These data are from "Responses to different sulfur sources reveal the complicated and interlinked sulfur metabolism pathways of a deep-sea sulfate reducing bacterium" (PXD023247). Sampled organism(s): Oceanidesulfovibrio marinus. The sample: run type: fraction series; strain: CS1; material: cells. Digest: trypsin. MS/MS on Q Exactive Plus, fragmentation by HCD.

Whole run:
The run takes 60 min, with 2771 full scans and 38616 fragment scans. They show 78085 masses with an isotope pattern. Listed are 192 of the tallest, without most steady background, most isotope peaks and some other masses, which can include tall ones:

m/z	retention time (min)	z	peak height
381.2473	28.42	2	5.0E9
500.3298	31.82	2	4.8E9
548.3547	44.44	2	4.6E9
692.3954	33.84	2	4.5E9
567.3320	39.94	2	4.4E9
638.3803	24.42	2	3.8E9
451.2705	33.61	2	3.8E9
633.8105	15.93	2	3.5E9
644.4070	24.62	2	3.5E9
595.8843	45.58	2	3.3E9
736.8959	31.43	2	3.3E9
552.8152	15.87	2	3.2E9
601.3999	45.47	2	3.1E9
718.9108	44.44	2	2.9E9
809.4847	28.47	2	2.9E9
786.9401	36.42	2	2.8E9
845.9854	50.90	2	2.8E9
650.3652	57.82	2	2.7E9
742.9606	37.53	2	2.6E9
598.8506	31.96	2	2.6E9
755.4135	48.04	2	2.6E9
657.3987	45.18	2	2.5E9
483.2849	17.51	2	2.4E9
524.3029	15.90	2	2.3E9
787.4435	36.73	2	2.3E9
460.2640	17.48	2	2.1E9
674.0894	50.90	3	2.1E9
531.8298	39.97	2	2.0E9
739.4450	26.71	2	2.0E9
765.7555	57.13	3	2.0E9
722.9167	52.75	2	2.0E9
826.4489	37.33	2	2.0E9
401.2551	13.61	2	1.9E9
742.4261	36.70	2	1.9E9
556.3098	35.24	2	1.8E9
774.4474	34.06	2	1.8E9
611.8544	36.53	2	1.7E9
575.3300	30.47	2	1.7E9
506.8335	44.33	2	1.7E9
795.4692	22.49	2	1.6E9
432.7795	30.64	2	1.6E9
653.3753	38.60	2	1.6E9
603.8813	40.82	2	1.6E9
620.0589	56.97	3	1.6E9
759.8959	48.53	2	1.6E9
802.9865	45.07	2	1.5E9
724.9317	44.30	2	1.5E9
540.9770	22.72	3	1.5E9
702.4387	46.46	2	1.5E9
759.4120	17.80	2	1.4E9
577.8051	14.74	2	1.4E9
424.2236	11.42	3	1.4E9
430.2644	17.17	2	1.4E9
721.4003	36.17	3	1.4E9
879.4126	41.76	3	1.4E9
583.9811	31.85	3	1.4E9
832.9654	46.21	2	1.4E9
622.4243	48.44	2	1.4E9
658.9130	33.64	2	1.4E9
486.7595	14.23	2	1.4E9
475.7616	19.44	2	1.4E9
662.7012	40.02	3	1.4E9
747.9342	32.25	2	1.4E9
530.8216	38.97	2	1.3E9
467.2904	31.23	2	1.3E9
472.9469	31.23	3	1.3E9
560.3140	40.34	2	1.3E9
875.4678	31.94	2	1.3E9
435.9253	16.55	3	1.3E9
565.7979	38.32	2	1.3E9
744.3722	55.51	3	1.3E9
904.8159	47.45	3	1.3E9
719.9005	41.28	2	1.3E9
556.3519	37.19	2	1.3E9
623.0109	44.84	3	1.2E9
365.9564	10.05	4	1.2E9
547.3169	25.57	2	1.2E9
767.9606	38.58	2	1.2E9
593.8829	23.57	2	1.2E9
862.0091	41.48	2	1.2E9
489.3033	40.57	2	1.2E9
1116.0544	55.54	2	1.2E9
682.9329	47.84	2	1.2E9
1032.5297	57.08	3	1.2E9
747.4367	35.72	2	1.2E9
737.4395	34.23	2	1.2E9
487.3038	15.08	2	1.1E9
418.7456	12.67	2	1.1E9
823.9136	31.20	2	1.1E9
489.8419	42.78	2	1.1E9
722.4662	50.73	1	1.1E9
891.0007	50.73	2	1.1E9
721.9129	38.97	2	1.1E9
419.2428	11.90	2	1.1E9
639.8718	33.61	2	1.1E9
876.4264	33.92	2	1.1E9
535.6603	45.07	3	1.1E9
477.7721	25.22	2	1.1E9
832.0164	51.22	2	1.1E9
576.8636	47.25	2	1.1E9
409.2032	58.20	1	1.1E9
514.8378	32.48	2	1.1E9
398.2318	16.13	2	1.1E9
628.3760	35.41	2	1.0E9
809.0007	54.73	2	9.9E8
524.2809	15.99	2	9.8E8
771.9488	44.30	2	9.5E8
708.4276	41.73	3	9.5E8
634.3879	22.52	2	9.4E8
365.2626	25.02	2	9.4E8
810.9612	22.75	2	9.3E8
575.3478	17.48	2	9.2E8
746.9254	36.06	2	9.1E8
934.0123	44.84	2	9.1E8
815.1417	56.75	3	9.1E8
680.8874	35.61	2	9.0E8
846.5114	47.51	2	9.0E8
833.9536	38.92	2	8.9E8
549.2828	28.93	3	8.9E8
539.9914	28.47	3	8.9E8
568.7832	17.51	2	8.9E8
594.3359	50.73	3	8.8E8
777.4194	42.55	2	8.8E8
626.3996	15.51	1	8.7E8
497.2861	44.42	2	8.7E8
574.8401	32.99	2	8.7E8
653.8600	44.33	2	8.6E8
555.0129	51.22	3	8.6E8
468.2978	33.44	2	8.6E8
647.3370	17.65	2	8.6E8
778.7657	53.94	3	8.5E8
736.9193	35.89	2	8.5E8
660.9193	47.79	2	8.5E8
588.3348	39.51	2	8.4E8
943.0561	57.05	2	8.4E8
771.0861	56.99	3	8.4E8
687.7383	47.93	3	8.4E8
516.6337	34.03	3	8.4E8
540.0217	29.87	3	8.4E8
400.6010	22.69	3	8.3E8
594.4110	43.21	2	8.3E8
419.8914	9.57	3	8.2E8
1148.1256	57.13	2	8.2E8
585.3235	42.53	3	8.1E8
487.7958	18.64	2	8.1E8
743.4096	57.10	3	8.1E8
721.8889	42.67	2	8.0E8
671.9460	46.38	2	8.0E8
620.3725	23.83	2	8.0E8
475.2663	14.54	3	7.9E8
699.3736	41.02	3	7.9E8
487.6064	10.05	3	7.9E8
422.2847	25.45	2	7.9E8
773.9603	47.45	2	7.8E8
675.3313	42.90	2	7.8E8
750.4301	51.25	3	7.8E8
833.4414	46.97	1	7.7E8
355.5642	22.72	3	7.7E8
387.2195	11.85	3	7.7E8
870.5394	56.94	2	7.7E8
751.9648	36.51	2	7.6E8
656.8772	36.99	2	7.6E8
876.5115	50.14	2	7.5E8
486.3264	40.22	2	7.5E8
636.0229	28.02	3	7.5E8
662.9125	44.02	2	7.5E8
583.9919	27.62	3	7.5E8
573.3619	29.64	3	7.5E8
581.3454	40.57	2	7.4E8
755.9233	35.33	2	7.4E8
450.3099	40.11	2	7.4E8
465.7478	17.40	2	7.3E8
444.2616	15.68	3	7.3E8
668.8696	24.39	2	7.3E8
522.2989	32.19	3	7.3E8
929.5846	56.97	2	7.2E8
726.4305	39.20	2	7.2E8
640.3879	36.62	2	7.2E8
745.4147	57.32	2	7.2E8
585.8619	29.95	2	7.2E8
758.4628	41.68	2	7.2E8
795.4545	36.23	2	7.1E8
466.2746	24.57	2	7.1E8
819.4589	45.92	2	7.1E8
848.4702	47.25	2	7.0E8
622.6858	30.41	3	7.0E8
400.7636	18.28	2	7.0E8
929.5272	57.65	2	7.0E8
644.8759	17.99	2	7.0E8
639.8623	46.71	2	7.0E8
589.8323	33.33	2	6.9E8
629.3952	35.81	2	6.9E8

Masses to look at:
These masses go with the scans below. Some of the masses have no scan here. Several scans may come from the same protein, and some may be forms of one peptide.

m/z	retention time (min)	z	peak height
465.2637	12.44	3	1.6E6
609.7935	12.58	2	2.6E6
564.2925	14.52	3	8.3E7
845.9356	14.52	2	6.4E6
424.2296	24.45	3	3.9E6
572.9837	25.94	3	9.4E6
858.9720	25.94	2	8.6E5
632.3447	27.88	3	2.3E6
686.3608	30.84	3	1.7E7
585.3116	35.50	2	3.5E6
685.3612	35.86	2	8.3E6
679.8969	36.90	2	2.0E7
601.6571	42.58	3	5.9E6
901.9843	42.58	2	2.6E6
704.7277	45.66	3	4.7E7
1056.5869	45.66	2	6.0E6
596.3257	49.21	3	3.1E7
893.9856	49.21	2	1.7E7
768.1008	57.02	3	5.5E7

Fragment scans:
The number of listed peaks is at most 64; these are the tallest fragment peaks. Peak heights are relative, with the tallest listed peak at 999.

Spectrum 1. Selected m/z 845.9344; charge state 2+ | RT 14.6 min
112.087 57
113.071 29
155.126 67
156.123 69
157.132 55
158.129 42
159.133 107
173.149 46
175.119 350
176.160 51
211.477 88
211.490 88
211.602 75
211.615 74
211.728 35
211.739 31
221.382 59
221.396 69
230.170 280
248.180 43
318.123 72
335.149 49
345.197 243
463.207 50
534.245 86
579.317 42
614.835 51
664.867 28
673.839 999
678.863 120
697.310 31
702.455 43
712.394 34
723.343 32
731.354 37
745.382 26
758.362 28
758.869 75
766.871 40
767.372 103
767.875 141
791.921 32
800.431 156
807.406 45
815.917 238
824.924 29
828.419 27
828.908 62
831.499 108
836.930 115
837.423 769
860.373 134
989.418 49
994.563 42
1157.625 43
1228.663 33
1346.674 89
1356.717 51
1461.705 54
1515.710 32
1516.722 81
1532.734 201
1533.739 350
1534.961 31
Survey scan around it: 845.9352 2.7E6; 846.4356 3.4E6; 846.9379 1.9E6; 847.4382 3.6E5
Putative peptide: [+229.1629]-DK[+229.1629]EYYAQC[+57.0215]R
Match probability: 0.99
Source protein: Glycosyltransferase family 4 protein (E8L03_13000, A0ABX6NGP7)
Matched peaks: 112.087 -> immonium R-17 | 175.119 -> y1 | 230.170 -> tag ion | 318.123 -> y2-17 | 335.149 -> y2 | 345.197 -> b1 | 463.207 -> y3 | 534.245 -> y4 | 579.317 -> b5(2+) | 614.835 -> b6(2+) | 673.839 -> y8(2+) | 678.863 -> b7(2+) | 697.310 -> y5 | 702.455 -> b2 | 831.499 -> b3 | 836.930 -> parent-18(2+) | 837.423 -> parent-17(2+) | 860.373 -> y6 | 989.418 -> y7 | 994.563 -> b4 | 1157.625 -> b5 | 1228.663 -> b6 | 1346.674 -> y8 | 1356.717 -> b7

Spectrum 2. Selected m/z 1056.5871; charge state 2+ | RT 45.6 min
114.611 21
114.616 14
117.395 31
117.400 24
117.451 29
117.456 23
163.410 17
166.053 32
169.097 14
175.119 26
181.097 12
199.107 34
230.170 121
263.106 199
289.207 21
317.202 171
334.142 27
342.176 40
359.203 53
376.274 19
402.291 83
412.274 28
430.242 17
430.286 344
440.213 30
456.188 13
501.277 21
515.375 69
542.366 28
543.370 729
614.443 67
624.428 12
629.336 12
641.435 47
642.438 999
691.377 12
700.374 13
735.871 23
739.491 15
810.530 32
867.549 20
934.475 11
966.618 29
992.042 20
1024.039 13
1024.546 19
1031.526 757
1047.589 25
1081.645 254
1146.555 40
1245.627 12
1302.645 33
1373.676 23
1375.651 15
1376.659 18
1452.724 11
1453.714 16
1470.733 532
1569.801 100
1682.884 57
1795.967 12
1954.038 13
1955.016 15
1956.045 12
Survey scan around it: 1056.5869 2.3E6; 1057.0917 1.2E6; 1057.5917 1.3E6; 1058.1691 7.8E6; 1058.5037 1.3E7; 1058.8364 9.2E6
Putative peptide: [+229.1629]-SIIVPAGVDPSFAQAAPSR
Match probability: 0.99
Source protein: Glycosyltransferase family 4 protein (E8L03_13000, A0ABX6NGP7)
Matched peaks: 169.097 -> int. PA | 175.119 -> y1 | 230.170 -> tag ion | 289.207 -> a1 | 317.202 -> b1 | 342.176 -> y3-17 | 359.203 -> y3 | 402.291 -> a2 | 412.274 -> b2-18 | 430.242 -> y4 | 430.286 -> b2 | 440.213 -> int. PAGVD | 501.277 -> y5 | 515.375 -> a3 | 543.370 -> b3 | 614.443 -> a4 | 624.428 -> b4-18 | 629.336 -> y6 | 642.438 -> b4 | 700.374 -> y7 | 735.871 -> y15(2+) | 739.491 -> b5 | 810.530 -> b6 | 867.549 -> b7 | 934.475 -> y9 | 966.618 -> b8 | 1031.526 -> y10 | 1047.589 -> parent-18(2+) | 1081.645 -> b9 | 1146.555 -> y11 | 1245.627 -> y12 | 1302.645 -> y13 | 1373.676 -> y14 | 1452.724 -> y15-18 | 1453.714 -> y15-17 | 1470.733 -> y15 | 1569.801 -> y16 | 1682.884 -> y17 | 1795.967 -> y18

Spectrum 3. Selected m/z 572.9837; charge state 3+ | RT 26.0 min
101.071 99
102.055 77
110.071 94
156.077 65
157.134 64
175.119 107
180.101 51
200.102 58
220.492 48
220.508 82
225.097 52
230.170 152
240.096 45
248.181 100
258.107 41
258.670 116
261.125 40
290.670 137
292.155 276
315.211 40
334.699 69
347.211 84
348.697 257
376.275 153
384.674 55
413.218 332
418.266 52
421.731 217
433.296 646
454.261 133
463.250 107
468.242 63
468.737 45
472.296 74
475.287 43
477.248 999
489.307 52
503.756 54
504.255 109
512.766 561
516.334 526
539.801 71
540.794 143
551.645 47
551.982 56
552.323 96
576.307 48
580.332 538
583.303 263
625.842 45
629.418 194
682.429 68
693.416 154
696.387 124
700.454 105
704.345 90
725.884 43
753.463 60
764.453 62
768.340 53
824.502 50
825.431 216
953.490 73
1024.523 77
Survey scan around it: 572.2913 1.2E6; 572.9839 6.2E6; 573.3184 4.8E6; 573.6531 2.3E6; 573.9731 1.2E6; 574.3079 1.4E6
Putative peptide: [+229.1629]-SHELEQAIM[+15.9949]GK[+229.1629]
Match probability: 0.99
Source protein: Xanthine dehydrogenase family protein subunit M (DQK91_14280, A0A6P1ZIL5)
Matched peaks: 101.071 -> immonium Q | 102.055 -> immonium E | 110.071 -> immonium H | 200.102 -> int. QA | 230.170 -> tag ion | 240.096 -> int. EQ-18 | 258.107 -> int. EQ | 258.670 -> y3-64(2+) | 261.125 -> int. IM[+15.9949] | 290.670 -> y3(2+) | 292.155 -> b3(2+) | 315.211 -> y4-64(2+) | 347.211 -> y4(2+) | 348.697 -> b4(2+) | 376.275 -> y1 | 413.218 -> b5(2+) | 433.296 -> y2 | 454.261 -> b2 | 468.242 -> b6-18(2+) | 468.737 -> b6-17(2+) | 477.248 -> b6(2+) | 503.756 -> b7-18(2+) | 504.255 -> b7-17(2+) | 512.766 -> b7(2+) | 516.334 -> y3-64 | 580.332 -> y3 | 583.303 -> b3 | 629.418 -> y4-64 | 693.416 -> y4 | 696.387 -> b4 | 700.454 -> y5-64 | 764.453 -> y5 | 825.431 -> b5 | 953.490 -> b6 | 1024.523 -> b7

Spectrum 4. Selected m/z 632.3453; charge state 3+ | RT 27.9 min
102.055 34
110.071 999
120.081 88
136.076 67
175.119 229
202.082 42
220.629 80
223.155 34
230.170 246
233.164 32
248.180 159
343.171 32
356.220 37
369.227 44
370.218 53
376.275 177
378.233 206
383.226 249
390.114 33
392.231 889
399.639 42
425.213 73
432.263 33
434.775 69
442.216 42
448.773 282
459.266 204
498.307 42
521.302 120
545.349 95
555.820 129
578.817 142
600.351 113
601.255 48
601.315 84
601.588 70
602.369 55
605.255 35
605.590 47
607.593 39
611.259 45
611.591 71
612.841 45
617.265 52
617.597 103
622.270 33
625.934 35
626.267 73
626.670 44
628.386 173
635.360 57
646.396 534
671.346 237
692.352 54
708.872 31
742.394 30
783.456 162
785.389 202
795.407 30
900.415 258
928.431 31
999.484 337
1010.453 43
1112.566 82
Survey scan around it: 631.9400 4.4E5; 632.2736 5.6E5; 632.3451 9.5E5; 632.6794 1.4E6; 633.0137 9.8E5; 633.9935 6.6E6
Putative peptide: [+229.1629]-TTLTHIVDNPDVNAR
Match probability: 0.99
Source protein: Xanthine dehydrogenase family protein subunit M (DQK91_14280, A0A6P1ZIL5)
Matched peaks: 110.071 -> immonium H | 175.119 -> y1 | 230.170 -> tag ion | 343.171 -> y3-17 | 383.226 -> b5-18(2+) | 392.231 -> b5(2+) | 432.263 -> b2 | 448.773 -> b6(2+) | 459.266 -> y4 | 498.307 -> b7(2+) | 545.349 -> b3 | 555.820 -> b8(2+) | 612.841 -> b9(2+) | 626.670 -> parent-17(3+) | 628.386 -> b4-18 | 646.396 -> b4 | 671.346 -> y6 | 783.456 -> b5 | 785.389 -> y7 | 900.415 -> y8 | 999.484 -> y9 | 1112.566 -> y10

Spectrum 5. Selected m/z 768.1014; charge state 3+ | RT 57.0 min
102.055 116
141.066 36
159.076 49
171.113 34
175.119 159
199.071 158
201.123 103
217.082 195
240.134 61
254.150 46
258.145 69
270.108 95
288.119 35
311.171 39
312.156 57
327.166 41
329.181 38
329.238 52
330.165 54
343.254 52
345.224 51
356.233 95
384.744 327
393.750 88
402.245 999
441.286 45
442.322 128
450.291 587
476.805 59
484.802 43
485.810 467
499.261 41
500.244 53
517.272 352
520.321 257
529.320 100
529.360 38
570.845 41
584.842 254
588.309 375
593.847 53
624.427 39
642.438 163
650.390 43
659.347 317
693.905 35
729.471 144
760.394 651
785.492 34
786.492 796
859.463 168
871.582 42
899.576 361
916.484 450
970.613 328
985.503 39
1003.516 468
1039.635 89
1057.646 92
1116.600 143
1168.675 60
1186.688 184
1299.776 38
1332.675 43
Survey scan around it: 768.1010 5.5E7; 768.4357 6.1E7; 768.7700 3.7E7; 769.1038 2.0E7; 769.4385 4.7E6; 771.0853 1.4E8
Putative peptide: [+229.1629]-LVSLSGLASELSGVTAAN[+0.9840]GGLR
Match probability: 0.99
Source protein: Xanthine dehydrogenase family protein subunit M (DQK91_14280, A0A6P1ZIL5)
Matched peaks: 102.055 -> immonium E | 141.066 -> int. AS-18 | 159.076 -> int. AS | 171.113 -> int. GL | 175.119 -> y1 | 199.071 -> int. SE-18 | 201.123 -> int. SL | 217.082 -> int. SE | 240.134 -> int. LSG-18 | 258.145 -> int. LSG | 270.108 -> int. ASE-18 | 288.119 -> int. ASE | 312.156 -> int. SEL-18 | 329.181 -> int. SGLA | 330.165 -> int. SEL | 343.254 -> b1 | 345.224 -> y3 | 402.245 -> y4 | 442.322 -> b2 | 500.244 -> y5-17 | 517.272 -> y5 | 529.360 -> b3 | 588.309 -> y6 | 624.427 -> b4-18 | 642.438 -> b4 | 659.347 -> y7 | 729.471 -> b5 | 760.394 -> y8 | 786.492 -> b6 | 859.463 -> y9 | 871.582 -> a7 | 899.576 -> b7 | 916.484 -> y10 | 970.613 -> b8 | 985.503 -> y11-18 | 1003.516 -> y11 | 1039.635 -> b9-18 | 1057.646 -> b9 | 1116.600 -> y12 | 1168.675 -> b10-18 | 1186.688 -> b10 | 1299.776 -> b11 | 1332.675 -> y14

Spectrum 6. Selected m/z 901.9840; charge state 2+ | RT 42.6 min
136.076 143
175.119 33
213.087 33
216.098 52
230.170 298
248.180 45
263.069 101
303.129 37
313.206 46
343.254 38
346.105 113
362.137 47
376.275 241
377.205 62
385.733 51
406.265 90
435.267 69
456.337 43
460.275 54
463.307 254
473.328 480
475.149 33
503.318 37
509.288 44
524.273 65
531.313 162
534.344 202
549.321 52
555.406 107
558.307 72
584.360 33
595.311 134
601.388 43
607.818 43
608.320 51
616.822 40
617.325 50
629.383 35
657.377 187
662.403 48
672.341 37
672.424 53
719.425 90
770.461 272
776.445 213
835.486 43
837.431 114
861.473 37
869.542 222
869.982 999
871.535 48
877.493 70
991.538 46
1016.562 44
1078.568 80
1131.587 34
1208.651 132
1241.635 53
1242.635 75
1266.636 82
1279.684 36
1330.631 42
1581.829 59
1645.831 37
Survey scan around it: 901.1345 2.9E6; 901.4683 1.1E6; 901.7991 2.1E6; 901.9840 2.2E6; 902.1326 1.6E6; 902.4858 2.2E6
Putative peptide: [+229.1629]-M[+15.9949]FAPFEYAQPK[+229.1629]
Match probability: 0.99
Source protein: Xanthine dehydrogenase family protein subunit M (DQK91_14280, A0A6P1ZIL5)
Matched peaks: 136.076 -> immonium Y | 230.170 -> tag ion | 376.275 -> y1 | 377.205 -> b1 | 460.275 -> b2-64 | 473.328 -> y2 | 524.273 -> b2 | 531.313 -> b3-64 | 584.360 -> y3-17 | 595.311 -> b3 | 601.388 -> y3 | 672.424 -> y4 | 835.486 -> y5 | 869.982 -> parent-64(2+) | 1208.651 -> y8 | 1266.636 -> b9-64 | 1279.684 -> y9 | 1330.631 -> b9
Probably co-isolated: [+229.1629]-DVNVLVM[+15.9949]DTEVYSNTGGQASK[+229.1629] (3+), giving 463.307 -> y2 | 534.344 -> y3 | 558.307 -> b3 | 657.377 -> b4 | 662.403 -> y4 | 719.425 -> y5 | 770.461 -> b5 | 776.445 -> y6 | 877.493 -> y7 | 991.538 -> y8 | 1016.562 -> b7 | 1078.568 -> y9 | 1131.587 -> b8 | 1241.635 -> y10

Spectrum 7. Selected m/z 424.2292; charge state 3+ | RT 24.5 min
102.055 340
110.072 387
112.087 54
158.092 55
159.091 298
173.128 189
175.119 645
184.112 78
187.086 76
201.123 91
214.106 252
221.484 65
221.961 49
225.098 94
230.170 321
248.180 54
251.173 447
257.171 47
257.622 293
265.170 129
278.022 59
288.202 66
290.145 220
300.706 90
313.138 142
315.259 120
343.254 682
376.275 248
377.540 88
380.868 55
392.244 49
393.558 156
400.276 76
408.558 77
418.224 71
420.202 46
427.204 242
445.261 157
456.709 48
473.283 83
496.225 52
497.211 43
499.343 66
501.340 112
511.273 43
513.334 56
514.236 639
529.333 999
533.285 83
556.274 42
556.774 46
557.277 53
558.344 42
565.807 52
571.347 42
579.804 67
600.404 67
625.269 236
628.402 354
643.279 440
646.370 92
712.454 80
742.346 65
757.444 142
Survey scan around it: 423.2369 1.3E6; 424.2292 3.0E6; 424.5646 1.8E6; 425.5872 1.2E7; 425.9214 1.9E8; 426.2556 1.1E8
Putative peptide: [+229.1629]-LWVESHDR
Match probability: 0.99
Source protein: Glycosyltransferase family 4 protein (E8L03_13000, A0ABX6NGP7)
Matched peaks: 102.055 -> immonium E | 110.072 -> immonium H | 112.087 -> immonium R-17 | 158.092 -> y1-17 | 159.091 -> immonium W | 175.119 -> y1 | 214.106 -> y3(2+) | 225.098 -> int. SH | 230.170 -> tag ion | 257.622 -> y4(2+) | 290.145 -> y2 | 313.138 -> y5-18(2+) | 315.259 -> a1 | 343.254 -> b1 | 418.224 -> parent-18(3+) | 427.204 -> y3 | 496.225 -> y4-18 | 497.211 -> y4-17 | 501.340 -> a2 | 514.236 -> y4 | 529.333 -> b2 | 600.404 -> a3 | 625.269 -> y5-18 | 628.402 -> b3 | 643.279 -> y5 | 742.346 -> y6 | 757.444 -> b4

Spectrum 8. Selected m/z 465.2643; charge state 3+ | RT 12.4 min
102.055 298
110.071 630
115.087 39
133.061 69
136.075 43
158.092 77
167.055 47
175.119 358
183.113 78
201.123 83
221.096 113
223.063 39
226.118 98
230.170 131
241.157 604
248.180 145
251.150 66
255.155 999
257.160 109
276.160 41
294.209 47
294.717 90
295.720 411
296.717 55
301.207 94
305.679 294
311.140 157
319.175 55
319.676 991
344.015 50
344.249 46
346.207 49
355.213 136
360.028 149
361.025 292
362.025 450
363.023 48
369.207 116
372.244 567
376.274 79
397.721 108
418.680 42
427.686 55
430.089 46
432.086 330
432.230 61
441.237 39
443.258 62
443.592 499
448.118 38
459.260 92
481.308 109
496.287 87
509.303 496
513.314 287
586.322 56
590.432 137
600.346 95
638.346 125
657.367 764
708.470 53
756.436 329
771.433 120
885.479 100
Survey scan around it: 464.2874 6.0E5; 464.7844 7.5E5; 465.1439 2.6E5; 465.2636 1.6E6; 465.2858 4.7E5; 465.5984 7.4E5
Putative peptide: [+229.1629]-AAHEVGSPQLR
Match probability: 0.99
Source protein: Xanthine dehydrogenase family protein subunit M (DQK91_14280, A0A6P1ZIL5)
Matched peaks: 102.055 -> immonium E | 110.071 -> immonium H | 158.092 -> y1-17 | 175.119 -> y1 | 226.118 -> int. PQ | 230.170 -> tag ion | 255.155 -> b3(2+) | 257.160 -> y4(2+) | 301.207 -> b1 | 319.676 -> b4(2+) | 344.249 -> a2 | 369.207 -> b5(2+) | 372.244 -> b2 | 397.721 -> b6(2+) | 432.230 -> b7-18(2+) | 441.237 -> b7(2+) | 459.260 -> parent-18(3+) | 481.308 -> a3 | 496.287 -> y4-17 | 509.303 -> b3 | 513.314 -> y4 | 600.346 -> y5 | 638.346 -> b4 | 657.367 -> y6 | 756.436 -> y7 | 885.479 -> y8

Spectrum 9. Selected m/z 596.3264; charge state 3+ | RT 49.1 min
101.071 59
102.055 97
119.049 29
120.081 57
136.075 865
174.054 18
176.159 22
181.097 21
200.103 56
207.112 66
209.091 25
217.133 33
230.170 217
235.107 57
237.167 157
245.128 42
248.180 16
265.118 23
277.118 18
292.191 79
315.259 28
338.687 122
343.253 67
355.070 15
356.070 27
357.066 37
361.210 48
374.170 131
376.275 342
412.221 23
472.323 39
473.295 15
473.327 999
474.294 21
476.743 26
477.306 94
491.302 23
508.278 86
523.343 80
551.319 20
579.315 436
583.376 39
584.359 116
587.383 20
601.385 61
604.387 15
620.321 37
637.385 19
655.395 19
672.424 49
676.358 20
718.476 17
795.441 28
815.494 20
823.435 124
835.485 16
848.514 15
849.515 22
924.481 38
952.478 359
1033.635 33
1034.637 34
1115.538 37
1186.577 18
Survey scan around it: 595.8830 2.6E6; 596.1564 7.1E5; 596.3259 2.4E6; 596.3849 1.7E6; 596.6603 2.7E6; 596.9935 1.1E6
Against scan 6, the neutral mass is about 16.00 Da lighter. Shared peaks include scan 6's y1, y2, y3, y4 and y5. Moved by the same mass: scan 6's b1 to 361.210, b2 to 508.278, b3 to 579.315.
Putative peptide: [+229.1629]-MFAPFEYAQPK[+229.1629]
Match probability: 0.99
Source protein: Xanthine dehydrogenase family protein subunit M (DQK91_14280, A0A6P1ZIL5)
Matched peaks: 101.071 -> immonium Q | 102.055 -> immonium E | 120.081 -> immonium F | 136.075 -> immonium Y | 200.103 -> int. AQ | 207.112 -> int. YA-28 | 217.133 -> int. PF-28 | 230.170 -> tag ion | 235.107 -> int. YA | 237.167 -> y2(2+) | 245.128 -> int. PF | 277.118 -> int. FE | 361.210 -> b1 | 374.170 -> int. PFE | 376.275 -> y1 | 473.327 -> y2 | 508.278 -> b2 | 551.319 -> a3 | 579.315 -> b3 | 583.376 -> y3-18 | 584.359 -> y3-17 | 601.385 -> y3 | 655.395 -> y4-17 | 672.424 -> y4 | 795.441 -> a5 | 823.435 -> b5 | 835.485 -> y5 | 924.481 -> a6 | 952.478 -> b6 | 1115.538 -> b7 | 1186.577 -> b8

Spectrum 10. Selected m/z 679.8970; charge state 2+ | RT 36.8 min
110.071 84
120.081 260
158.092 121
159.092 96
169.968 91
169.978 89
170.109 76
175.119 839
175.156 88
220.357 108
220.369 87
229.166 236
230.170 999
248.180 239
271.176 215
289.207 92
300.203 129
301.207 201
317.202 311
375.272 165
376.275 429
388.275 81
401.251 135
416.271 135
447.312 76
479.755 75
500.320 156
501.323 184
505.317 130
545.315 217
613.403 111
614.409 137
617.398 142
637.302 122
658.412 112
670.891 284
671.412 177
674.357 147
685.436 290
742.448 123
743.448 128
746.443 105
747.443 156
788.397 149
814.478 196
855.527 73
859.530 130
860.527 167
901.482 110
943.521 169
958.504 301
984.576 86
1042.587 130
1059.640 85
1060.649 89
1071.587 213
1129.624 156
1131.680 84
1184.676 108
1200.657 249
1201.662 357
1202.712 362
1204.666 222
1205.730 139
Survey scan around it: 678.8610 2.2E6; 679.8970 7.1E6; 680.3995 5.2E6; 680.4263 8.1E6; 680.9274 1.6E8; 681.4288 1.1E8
Putative peptide: [+229.1629]-SVEEGGLGLLR
Match probability: 0.99
Source protein: Glycosyltransferase family 4 protein (E8L03_13000, A0ABX6NGP7)
Matched peaks: 158.092 -> y1-17 | 175.119 -> y1 | 230.170 -> tag ion | 271.176 -> y2-17 | 289.207 -> a1 | 317.202 -> b1 | 388.275 -> a2 | 416.271 -> b2 | 545.315 -> b3 | 670.891 -> parent-18(2+) | 674.357 -> b4 | 685.436 -> y7 | 788.397 -> b6 | 814.478 -> y8 | 901.482 -> b7 | 943.521 -> y9 | 958.504 -> b8 | 1042.587 -> y10 | 1071.587 -> b9 | 1184.676 -> b10

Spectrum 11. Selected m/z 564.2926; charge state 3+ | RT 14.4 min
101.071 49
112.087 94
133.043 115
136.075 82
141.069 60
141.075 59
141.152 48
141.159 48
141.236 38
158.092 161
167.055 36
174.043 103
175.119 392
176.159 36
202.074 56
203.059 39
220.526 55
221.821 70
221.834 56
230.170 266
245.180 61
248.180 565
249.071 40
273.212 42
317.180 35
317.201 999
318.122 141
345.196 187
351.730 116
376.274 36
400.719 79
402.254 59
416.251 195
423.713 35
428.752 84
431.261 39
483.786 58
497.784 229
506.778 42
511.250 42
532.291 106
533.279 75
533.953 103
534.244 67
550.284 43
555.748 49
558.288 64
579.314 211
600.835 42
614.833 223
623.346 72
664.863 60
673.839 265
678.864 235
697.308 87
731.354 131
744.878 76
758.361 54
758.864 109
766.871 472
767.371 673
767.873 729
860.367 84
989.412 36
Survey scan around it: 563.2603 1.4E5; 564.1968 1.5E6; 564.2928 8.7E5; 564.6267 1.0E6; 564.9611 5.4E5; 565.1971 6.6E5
The same neutral mass as scan 1, in a different charge state and at about the same time. The peaks in common include that scan's b6(2+), b7(2+), y1, y4, y5, y6, y7 and y8(2+).
Putative peptide: [+229.1629]-DK[+229.1629]EYYAQC[+57.0215]R
Match probability: 0.99
Source protein: Glycosyltransferase family 4 protein (E8L03_13000, A0ABX6NGP7)
Matched peaks: 101.071 -> immonium Q | 112.087 -> immonium R-17 | 133.043 -> immonium C(cam) | 136.075 -> immonium Y | 158.092 -> y1-17 | 175.119 -> y1 | 230.170 -> tag ion | 317.201 -> a1 | 318.122 -> y2-17 | 345.196 -> b1 | 351.730 -> b2(2+) | 416.251 -> b3(2+) | 497.784 -> b4(2+) | 534.244 -> y4 | 558.288 -> parent-18(3+) | 579.314 -> b5(2+) | 614.833 -> b6(2+) | 673.839 -> y8(2+) | 678.864 -> b7(2+) | 697.308 -> y5 | 860.367 -> y6 | 989.412 -> y7

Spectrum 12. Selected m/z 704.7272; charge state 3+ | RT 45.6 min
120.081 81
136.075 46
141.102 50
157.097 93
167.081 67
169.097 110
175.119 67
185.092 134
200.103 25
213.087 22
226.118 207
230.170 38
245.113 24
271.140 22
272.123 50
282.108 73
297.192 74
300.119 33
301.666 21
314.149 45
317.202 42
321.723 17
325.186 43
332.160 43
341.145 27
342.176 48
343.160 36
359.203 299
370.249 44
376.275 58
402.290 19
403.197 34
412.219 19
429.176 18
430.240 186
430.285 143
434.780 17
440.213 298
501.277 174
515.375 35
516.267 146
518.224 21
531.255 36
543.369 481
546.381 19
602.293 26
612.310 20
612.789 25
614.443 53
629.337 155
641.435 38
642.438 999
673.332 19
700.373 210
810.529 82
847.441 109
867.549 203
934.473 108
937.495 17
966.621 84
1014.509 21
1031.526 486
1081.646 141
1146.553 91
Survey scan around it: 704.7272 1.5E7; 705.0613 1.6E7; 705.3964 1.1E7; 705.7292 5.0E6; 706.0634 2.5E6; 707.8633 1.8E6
Same neutral mass as scan 2, in a different charge state and at about the same time. Recurring here: that scan's y3, y4, y5, y6, y7, y9, y10 and y11.
Putative peptide: [+229.1629]-SIIVPAGVDPSFAQAAPSR
Match probability: 0.99
Source protein: Glycosyltransferase family 4 protein (E8L03_13000, A0ABX6NGP7)
Matched peaks: 120.081 -> immonium F | 141.102 -> int. PA-28 | 157.097 -> int. GV | 167.081 -> int. PS-18 | 169.097 -> int. PA | 175.119 -> y1 | 185.092 -> int. PS | 200.103 -> int. AQ | 213.087 -> int. DP | 226.118 -> int. PAG | 230.170 -> tag ion | 271.140 -> int. AQA | 272.123 -> int. GVD | 282.108 -> int. DPS-18 | 300.119 -> int. DPS | 314.149 -> int. PSF-18 | 317.202 -> b1 | 325.186 -> int. VPAG | 332.160 -> int. PSF | 342.176 -> y3-17 | 343.160 -> int. AGVD | 359.203 -> y3 | 402.290 -> a2 | 403.197 -> int. PSFA | 430.240 -> y4 | 430.285 -> b2 | 440.213 -> int. PAGVD | 501.277 -> y5 | 515.375 -> a3 | 516.267 -> y10(2+) | 531.255 -> int. PSFAQ | 543.369 -> b3 | 602.293 -> int. PSFAQA | 612.310 -> y6-17 | 614.443 -> a4 | 629.337 -> y6 | 642.438 -> b4 | 700.373 -> y7 | 810.529 -> b6 | 847.441 -> y8 | 867.549 -> b7 | 934.473 -> y9 | 966.621 -> b8 | 1014.509 -> y10-17 | 1031.526 -> y10 | 1081.646 -> b9 | 1146.553 -> y11

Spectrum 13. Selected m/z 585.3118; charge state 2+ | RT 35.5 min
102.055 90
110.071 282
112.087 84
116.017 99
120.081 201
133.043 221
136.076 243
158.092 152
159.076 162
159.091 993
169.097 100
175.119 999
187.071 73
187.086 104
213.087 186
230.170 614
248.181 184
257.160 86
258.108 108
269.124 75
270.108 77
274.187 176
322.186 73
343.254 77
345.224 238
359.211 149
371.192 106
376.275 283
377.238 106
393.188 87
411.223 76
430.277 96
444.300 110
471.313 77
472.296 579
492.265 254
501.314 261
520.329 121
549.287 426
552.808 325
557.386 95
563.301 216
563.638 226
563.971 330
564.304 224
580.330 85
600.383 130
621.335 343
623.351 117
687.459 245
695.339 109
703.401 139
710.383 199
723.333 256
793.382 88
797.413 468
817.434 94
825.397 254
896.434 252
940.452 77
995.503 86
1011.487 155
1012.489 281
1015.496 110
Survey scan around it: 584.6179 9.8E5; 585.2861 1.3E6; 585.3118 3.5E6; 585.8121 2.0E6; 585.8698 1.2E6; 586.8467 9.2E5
Putative peptide: [+229.1629]-FGDFEAVR
Match probability: 0.98
Source protein: ABC transporter ATP-binding protein (E8L03_05190, A0ABX6NCN6)
Matched peaks: 102.055 -> immonium E | 112.087 -> immonium R-17 | 120.081 -> immonium F | 158.092 -> y1-17 | 175.119 -> y1 | 230.170 -> tag ion | 257.160 -> y2-17 | 274.187 -> y2 | 345.224 -> y3 | 377.238 -> b1 | 549.287 -> b3 | 621.335 -> y5 | 793.382 -> y7 | 825.397 -> b5 | 896.434 -> b6 | 995.503 -> b7

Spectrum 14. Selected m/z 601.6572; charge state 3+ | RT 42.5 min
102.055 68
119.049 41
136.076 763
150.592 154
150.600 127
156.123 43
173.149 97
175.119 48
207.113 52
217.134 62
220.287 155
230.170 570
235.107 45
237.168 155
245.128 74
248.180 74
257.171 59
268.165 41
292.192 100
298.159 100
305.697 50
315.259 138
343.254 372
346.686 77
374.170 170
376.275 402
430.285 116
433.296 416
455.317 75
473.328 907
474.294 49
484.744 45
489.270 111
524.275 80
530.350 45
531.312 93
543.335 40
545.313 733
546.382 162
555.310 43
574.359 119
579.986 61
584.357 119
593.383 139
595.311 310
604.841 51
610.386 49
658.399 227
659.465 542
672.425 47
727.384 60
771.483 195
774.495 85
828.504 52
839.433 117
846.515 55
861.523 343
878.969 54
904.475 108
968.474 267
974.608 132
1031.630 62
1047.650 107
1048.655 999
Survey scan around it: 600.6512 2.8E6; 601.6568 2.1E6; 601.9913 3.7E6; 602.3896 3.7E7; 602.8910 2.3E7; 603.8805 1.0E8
The same neutral mass as scan 6, in a different charge state and at about the same time. Shared peaks include scan 6's b2, b3, y1, y2 and y4.
Putative peptide: [+229.1629]-M[+15.9949]FAPFEYAQPK[+229.1629]
Match probability: 0.99
Source protein: Xanthine dehydrogenase family protein subunit M (DQK91_14280, A0A6P1ZIL5)
Matched peaks: 102.055 -> immonium E | 136.076 -> immonium Y | 230.170 -> tag ion | 237.168 -> y2(2+) | 374.170 -> int. PFE | 376.275 -> y1 | 455.317 -> y2-18 | 473.328 -> y2 | 524.275 -> b2 | 531.312 -> b3-64 | 584.357 -> y3-17 | 595.311 -> b3 | 672.425 -> y4 | 839.433 -> b5 | 904.475 -> b6-64 | 968.474 -> b6

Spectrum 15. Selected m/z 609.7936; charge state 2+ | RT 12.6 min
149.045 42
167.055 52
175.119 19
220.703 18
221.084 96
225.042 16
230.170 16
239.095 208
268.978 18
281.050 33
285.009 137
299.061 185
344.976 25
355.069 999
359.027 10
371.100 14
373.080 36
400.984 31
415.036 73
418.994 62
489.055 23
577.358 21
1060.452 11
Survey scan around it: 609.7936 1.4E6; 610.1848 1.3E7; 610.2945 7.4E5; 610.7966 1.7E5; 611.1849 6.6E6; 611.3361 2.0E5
Putative peptide: [+229.1629]-EYYAQC[+57.0215]R
Match probability: 0.60
Other candidates: something else, 0.40
Source protein: Glycosyltransferase family 4 protein (E8L03_13000, A0ABX6NGP7), if the peptide is right
Matched peaks: 175.119 -> y1 | 230.170 -> tag ion

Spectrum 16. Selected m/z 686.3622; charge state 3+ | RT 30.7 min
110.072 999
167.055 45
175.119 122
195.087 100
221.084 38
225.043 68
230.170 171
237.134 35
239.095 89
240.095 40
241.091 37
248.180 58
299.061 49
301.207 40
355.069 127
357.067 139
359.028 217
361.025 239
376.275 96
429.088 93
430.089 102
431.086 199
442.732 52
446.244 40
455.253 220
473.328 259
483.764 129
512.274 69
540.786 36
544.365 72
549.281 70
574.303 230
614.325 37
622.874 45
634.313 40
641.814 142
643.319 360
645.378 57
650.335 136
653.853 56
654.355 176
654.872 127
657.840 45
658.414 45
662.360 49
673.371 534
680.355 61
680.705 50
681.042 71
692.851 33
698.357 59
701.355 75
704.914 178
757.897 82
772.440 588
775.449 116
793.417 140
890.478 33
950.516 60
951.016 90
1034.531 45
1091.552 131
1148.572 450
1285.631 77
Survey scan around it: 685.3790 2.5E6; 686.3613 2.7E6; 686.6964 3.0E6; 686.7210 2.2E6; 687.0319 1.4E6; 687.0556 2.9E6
Putative peptide: [+229.1629]-SEGAVVHGGGSDLITC[+57.0215]LR
Match probability: 0.99
Source protein: Xanthine dehydrogenase family protein subunit M (DQK91_14280, A0A6P1ZIL5)
Matched peaks: 110.072 -> immonium H | 175.119 -> y1 | 195.087 -> int. HG | 230.170 -> tag ion | 237.134 -> int. VH | 446.244 -> b2 | 455.253 -> b7(2+) | 483.764 -> b8(2+) | 512.274 -> b9(2+) | 540.786 -> b10(2+) | 549.281 -> y4 | 574.303 -> b4 | 634.313 -> y12-18(2+) | 641.814 -> b12(2+) | 643.319 -> y12(2+) | 645.378 -> a5 | 662.360 -> y5 | 673.371 -> b5 | 680.355 -> parent-18(3+) | 692.851 -> y13(2+) | 698.357 -> b13(2+) | 772.440 -> b6 | 775.449 -> y6 | 890.478 -> y7 | 1034.531 -> y9 | 1091.552 -> y10 | 1148.572 -> y11 | 1285.631 -> y12

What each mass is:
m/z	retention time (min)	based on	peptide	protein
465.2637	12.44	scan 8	[+229.1629]-AAHEVGSPQLR	Xanthine dehydrogenase family protein subunit M (A0A6P1ZIL5)
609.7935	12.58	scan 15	[+229.1629]-EYYAQC[+57.0215]R (uncertain)	Glycosyltransferase family 4 protein (A0ABX6NGP7), if the peptide is right
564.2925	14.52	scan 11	[+229.1629]-DK[+229.1629]EYYAQC[+57.0215]R	Glycosyltransferase family 4 protein (A0ABX6NGP7)
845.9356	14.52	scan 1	[+229.1629]-DK[+229.1629]EYYAQC[+57.0215]R	Glycosyltransferase family 4 protein (A0ABX6NGP7)
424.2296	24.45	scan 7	[+229.1629]-LWVESHDR	Glycosyltransferase family 4 protein (A0ABX6NGP7)
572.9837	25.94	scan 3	[+229.1629]-SHELEQAIM[+15.9949]GK[+229.1629]	Xanthine dehydrogenase family protein subunit M (A0A6P1ZIL5)
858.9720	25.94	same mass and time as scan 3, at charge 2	[+229.1629]-SHELEQAIM[+15.9949]GK[+229.1629]	Xanthine dehydrogenase family protein subunit M (A0A6P1ZIL5)
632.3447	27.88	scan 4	[+229.1629]-TTLTHIVDNPDVNAR	Xanthine dehydrogenase family protein subunit M (A0A6P1ZIL5)
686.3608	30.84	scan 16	[+229.1629]-SEGAVVHGGGSDLITC[+57.0215]LR	Xanthine dehydrogenase family protein subunit M (A0A6P1ZIL5)
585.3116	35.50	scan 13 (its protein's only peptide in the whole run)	[+229.1629]-FGDFEAVR	ABC transporter ATP-binding protein (A0ABX6NCN6) (rests on one peptide)
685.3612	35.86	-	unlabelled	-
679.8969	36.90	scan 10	[+229.1629]-SVEEGGLGLLR	Glycosyltransferase family 4 protein (A0ABX6NGP7)
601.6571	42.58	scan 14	[+229.1629]-M[+15.9949]FAPFEYAQPK[+229.1629]	Xanthine dehydrogenase family protein subunit M (A0A6P1ZIL5)
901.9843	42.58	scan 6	[+229.1629]-M[+15.9949]FAPFEYAQPK[+229.1629]	Xanthine dehydrogenase family protein subunit M (A0A6P1ZIL5)
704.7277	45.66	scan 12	[+229.1629]-SIIVPAGVDPSFAQAAPSR	Glycosyltransferase family 4 protein (A0ABX6NGP7)
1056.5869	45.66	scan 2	[+229.1629]-SIIVPAGVDPSFAQAAPSR	Glycosyltransferase family 4 protein (A0ABX6NGP7)
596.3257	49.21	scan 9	[+229.1629]-MFAPFEYAQPK[+229.1629]	Xanthine dehydrogenase family protein subunit M (A0A6P1ZIL5)
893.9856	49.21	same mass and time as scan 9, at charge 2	[+229.1629]-MFAPFEYAQPK[+229.1629]	Xanthine dehydrogenase family protein subunit M (A0A6P1ZIL5)
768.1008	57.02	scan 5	[+229.1629]-LVSLSGLASELSGVTAAN[+0.9840]GGLR	Xanthine dehydrogenase family protein subunit M (A0A6P1ZIL5)

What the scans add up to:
- Scans 1, 2, 7, 10, 11 and 12: 4 peptides of Glycosyltransferase family 4 protein (E8L03_13000, A0ABX6NGP7). These scans cover residues 60-70, 85-92, 131-149 and 195-203 of its 326 residues. Scan 15 may belong here too.
- Scans 3, 4, 5, 6, 8, 9, 14 and 16: 6 peptides of Xanthine dehydrogenase family protein subunit M (DQK91_14280, A0A6P1ZIL5). These scans cover residues 1-11, 22-39, 48-69, 74-88, 95-105 and 272-282 of its 326 residues.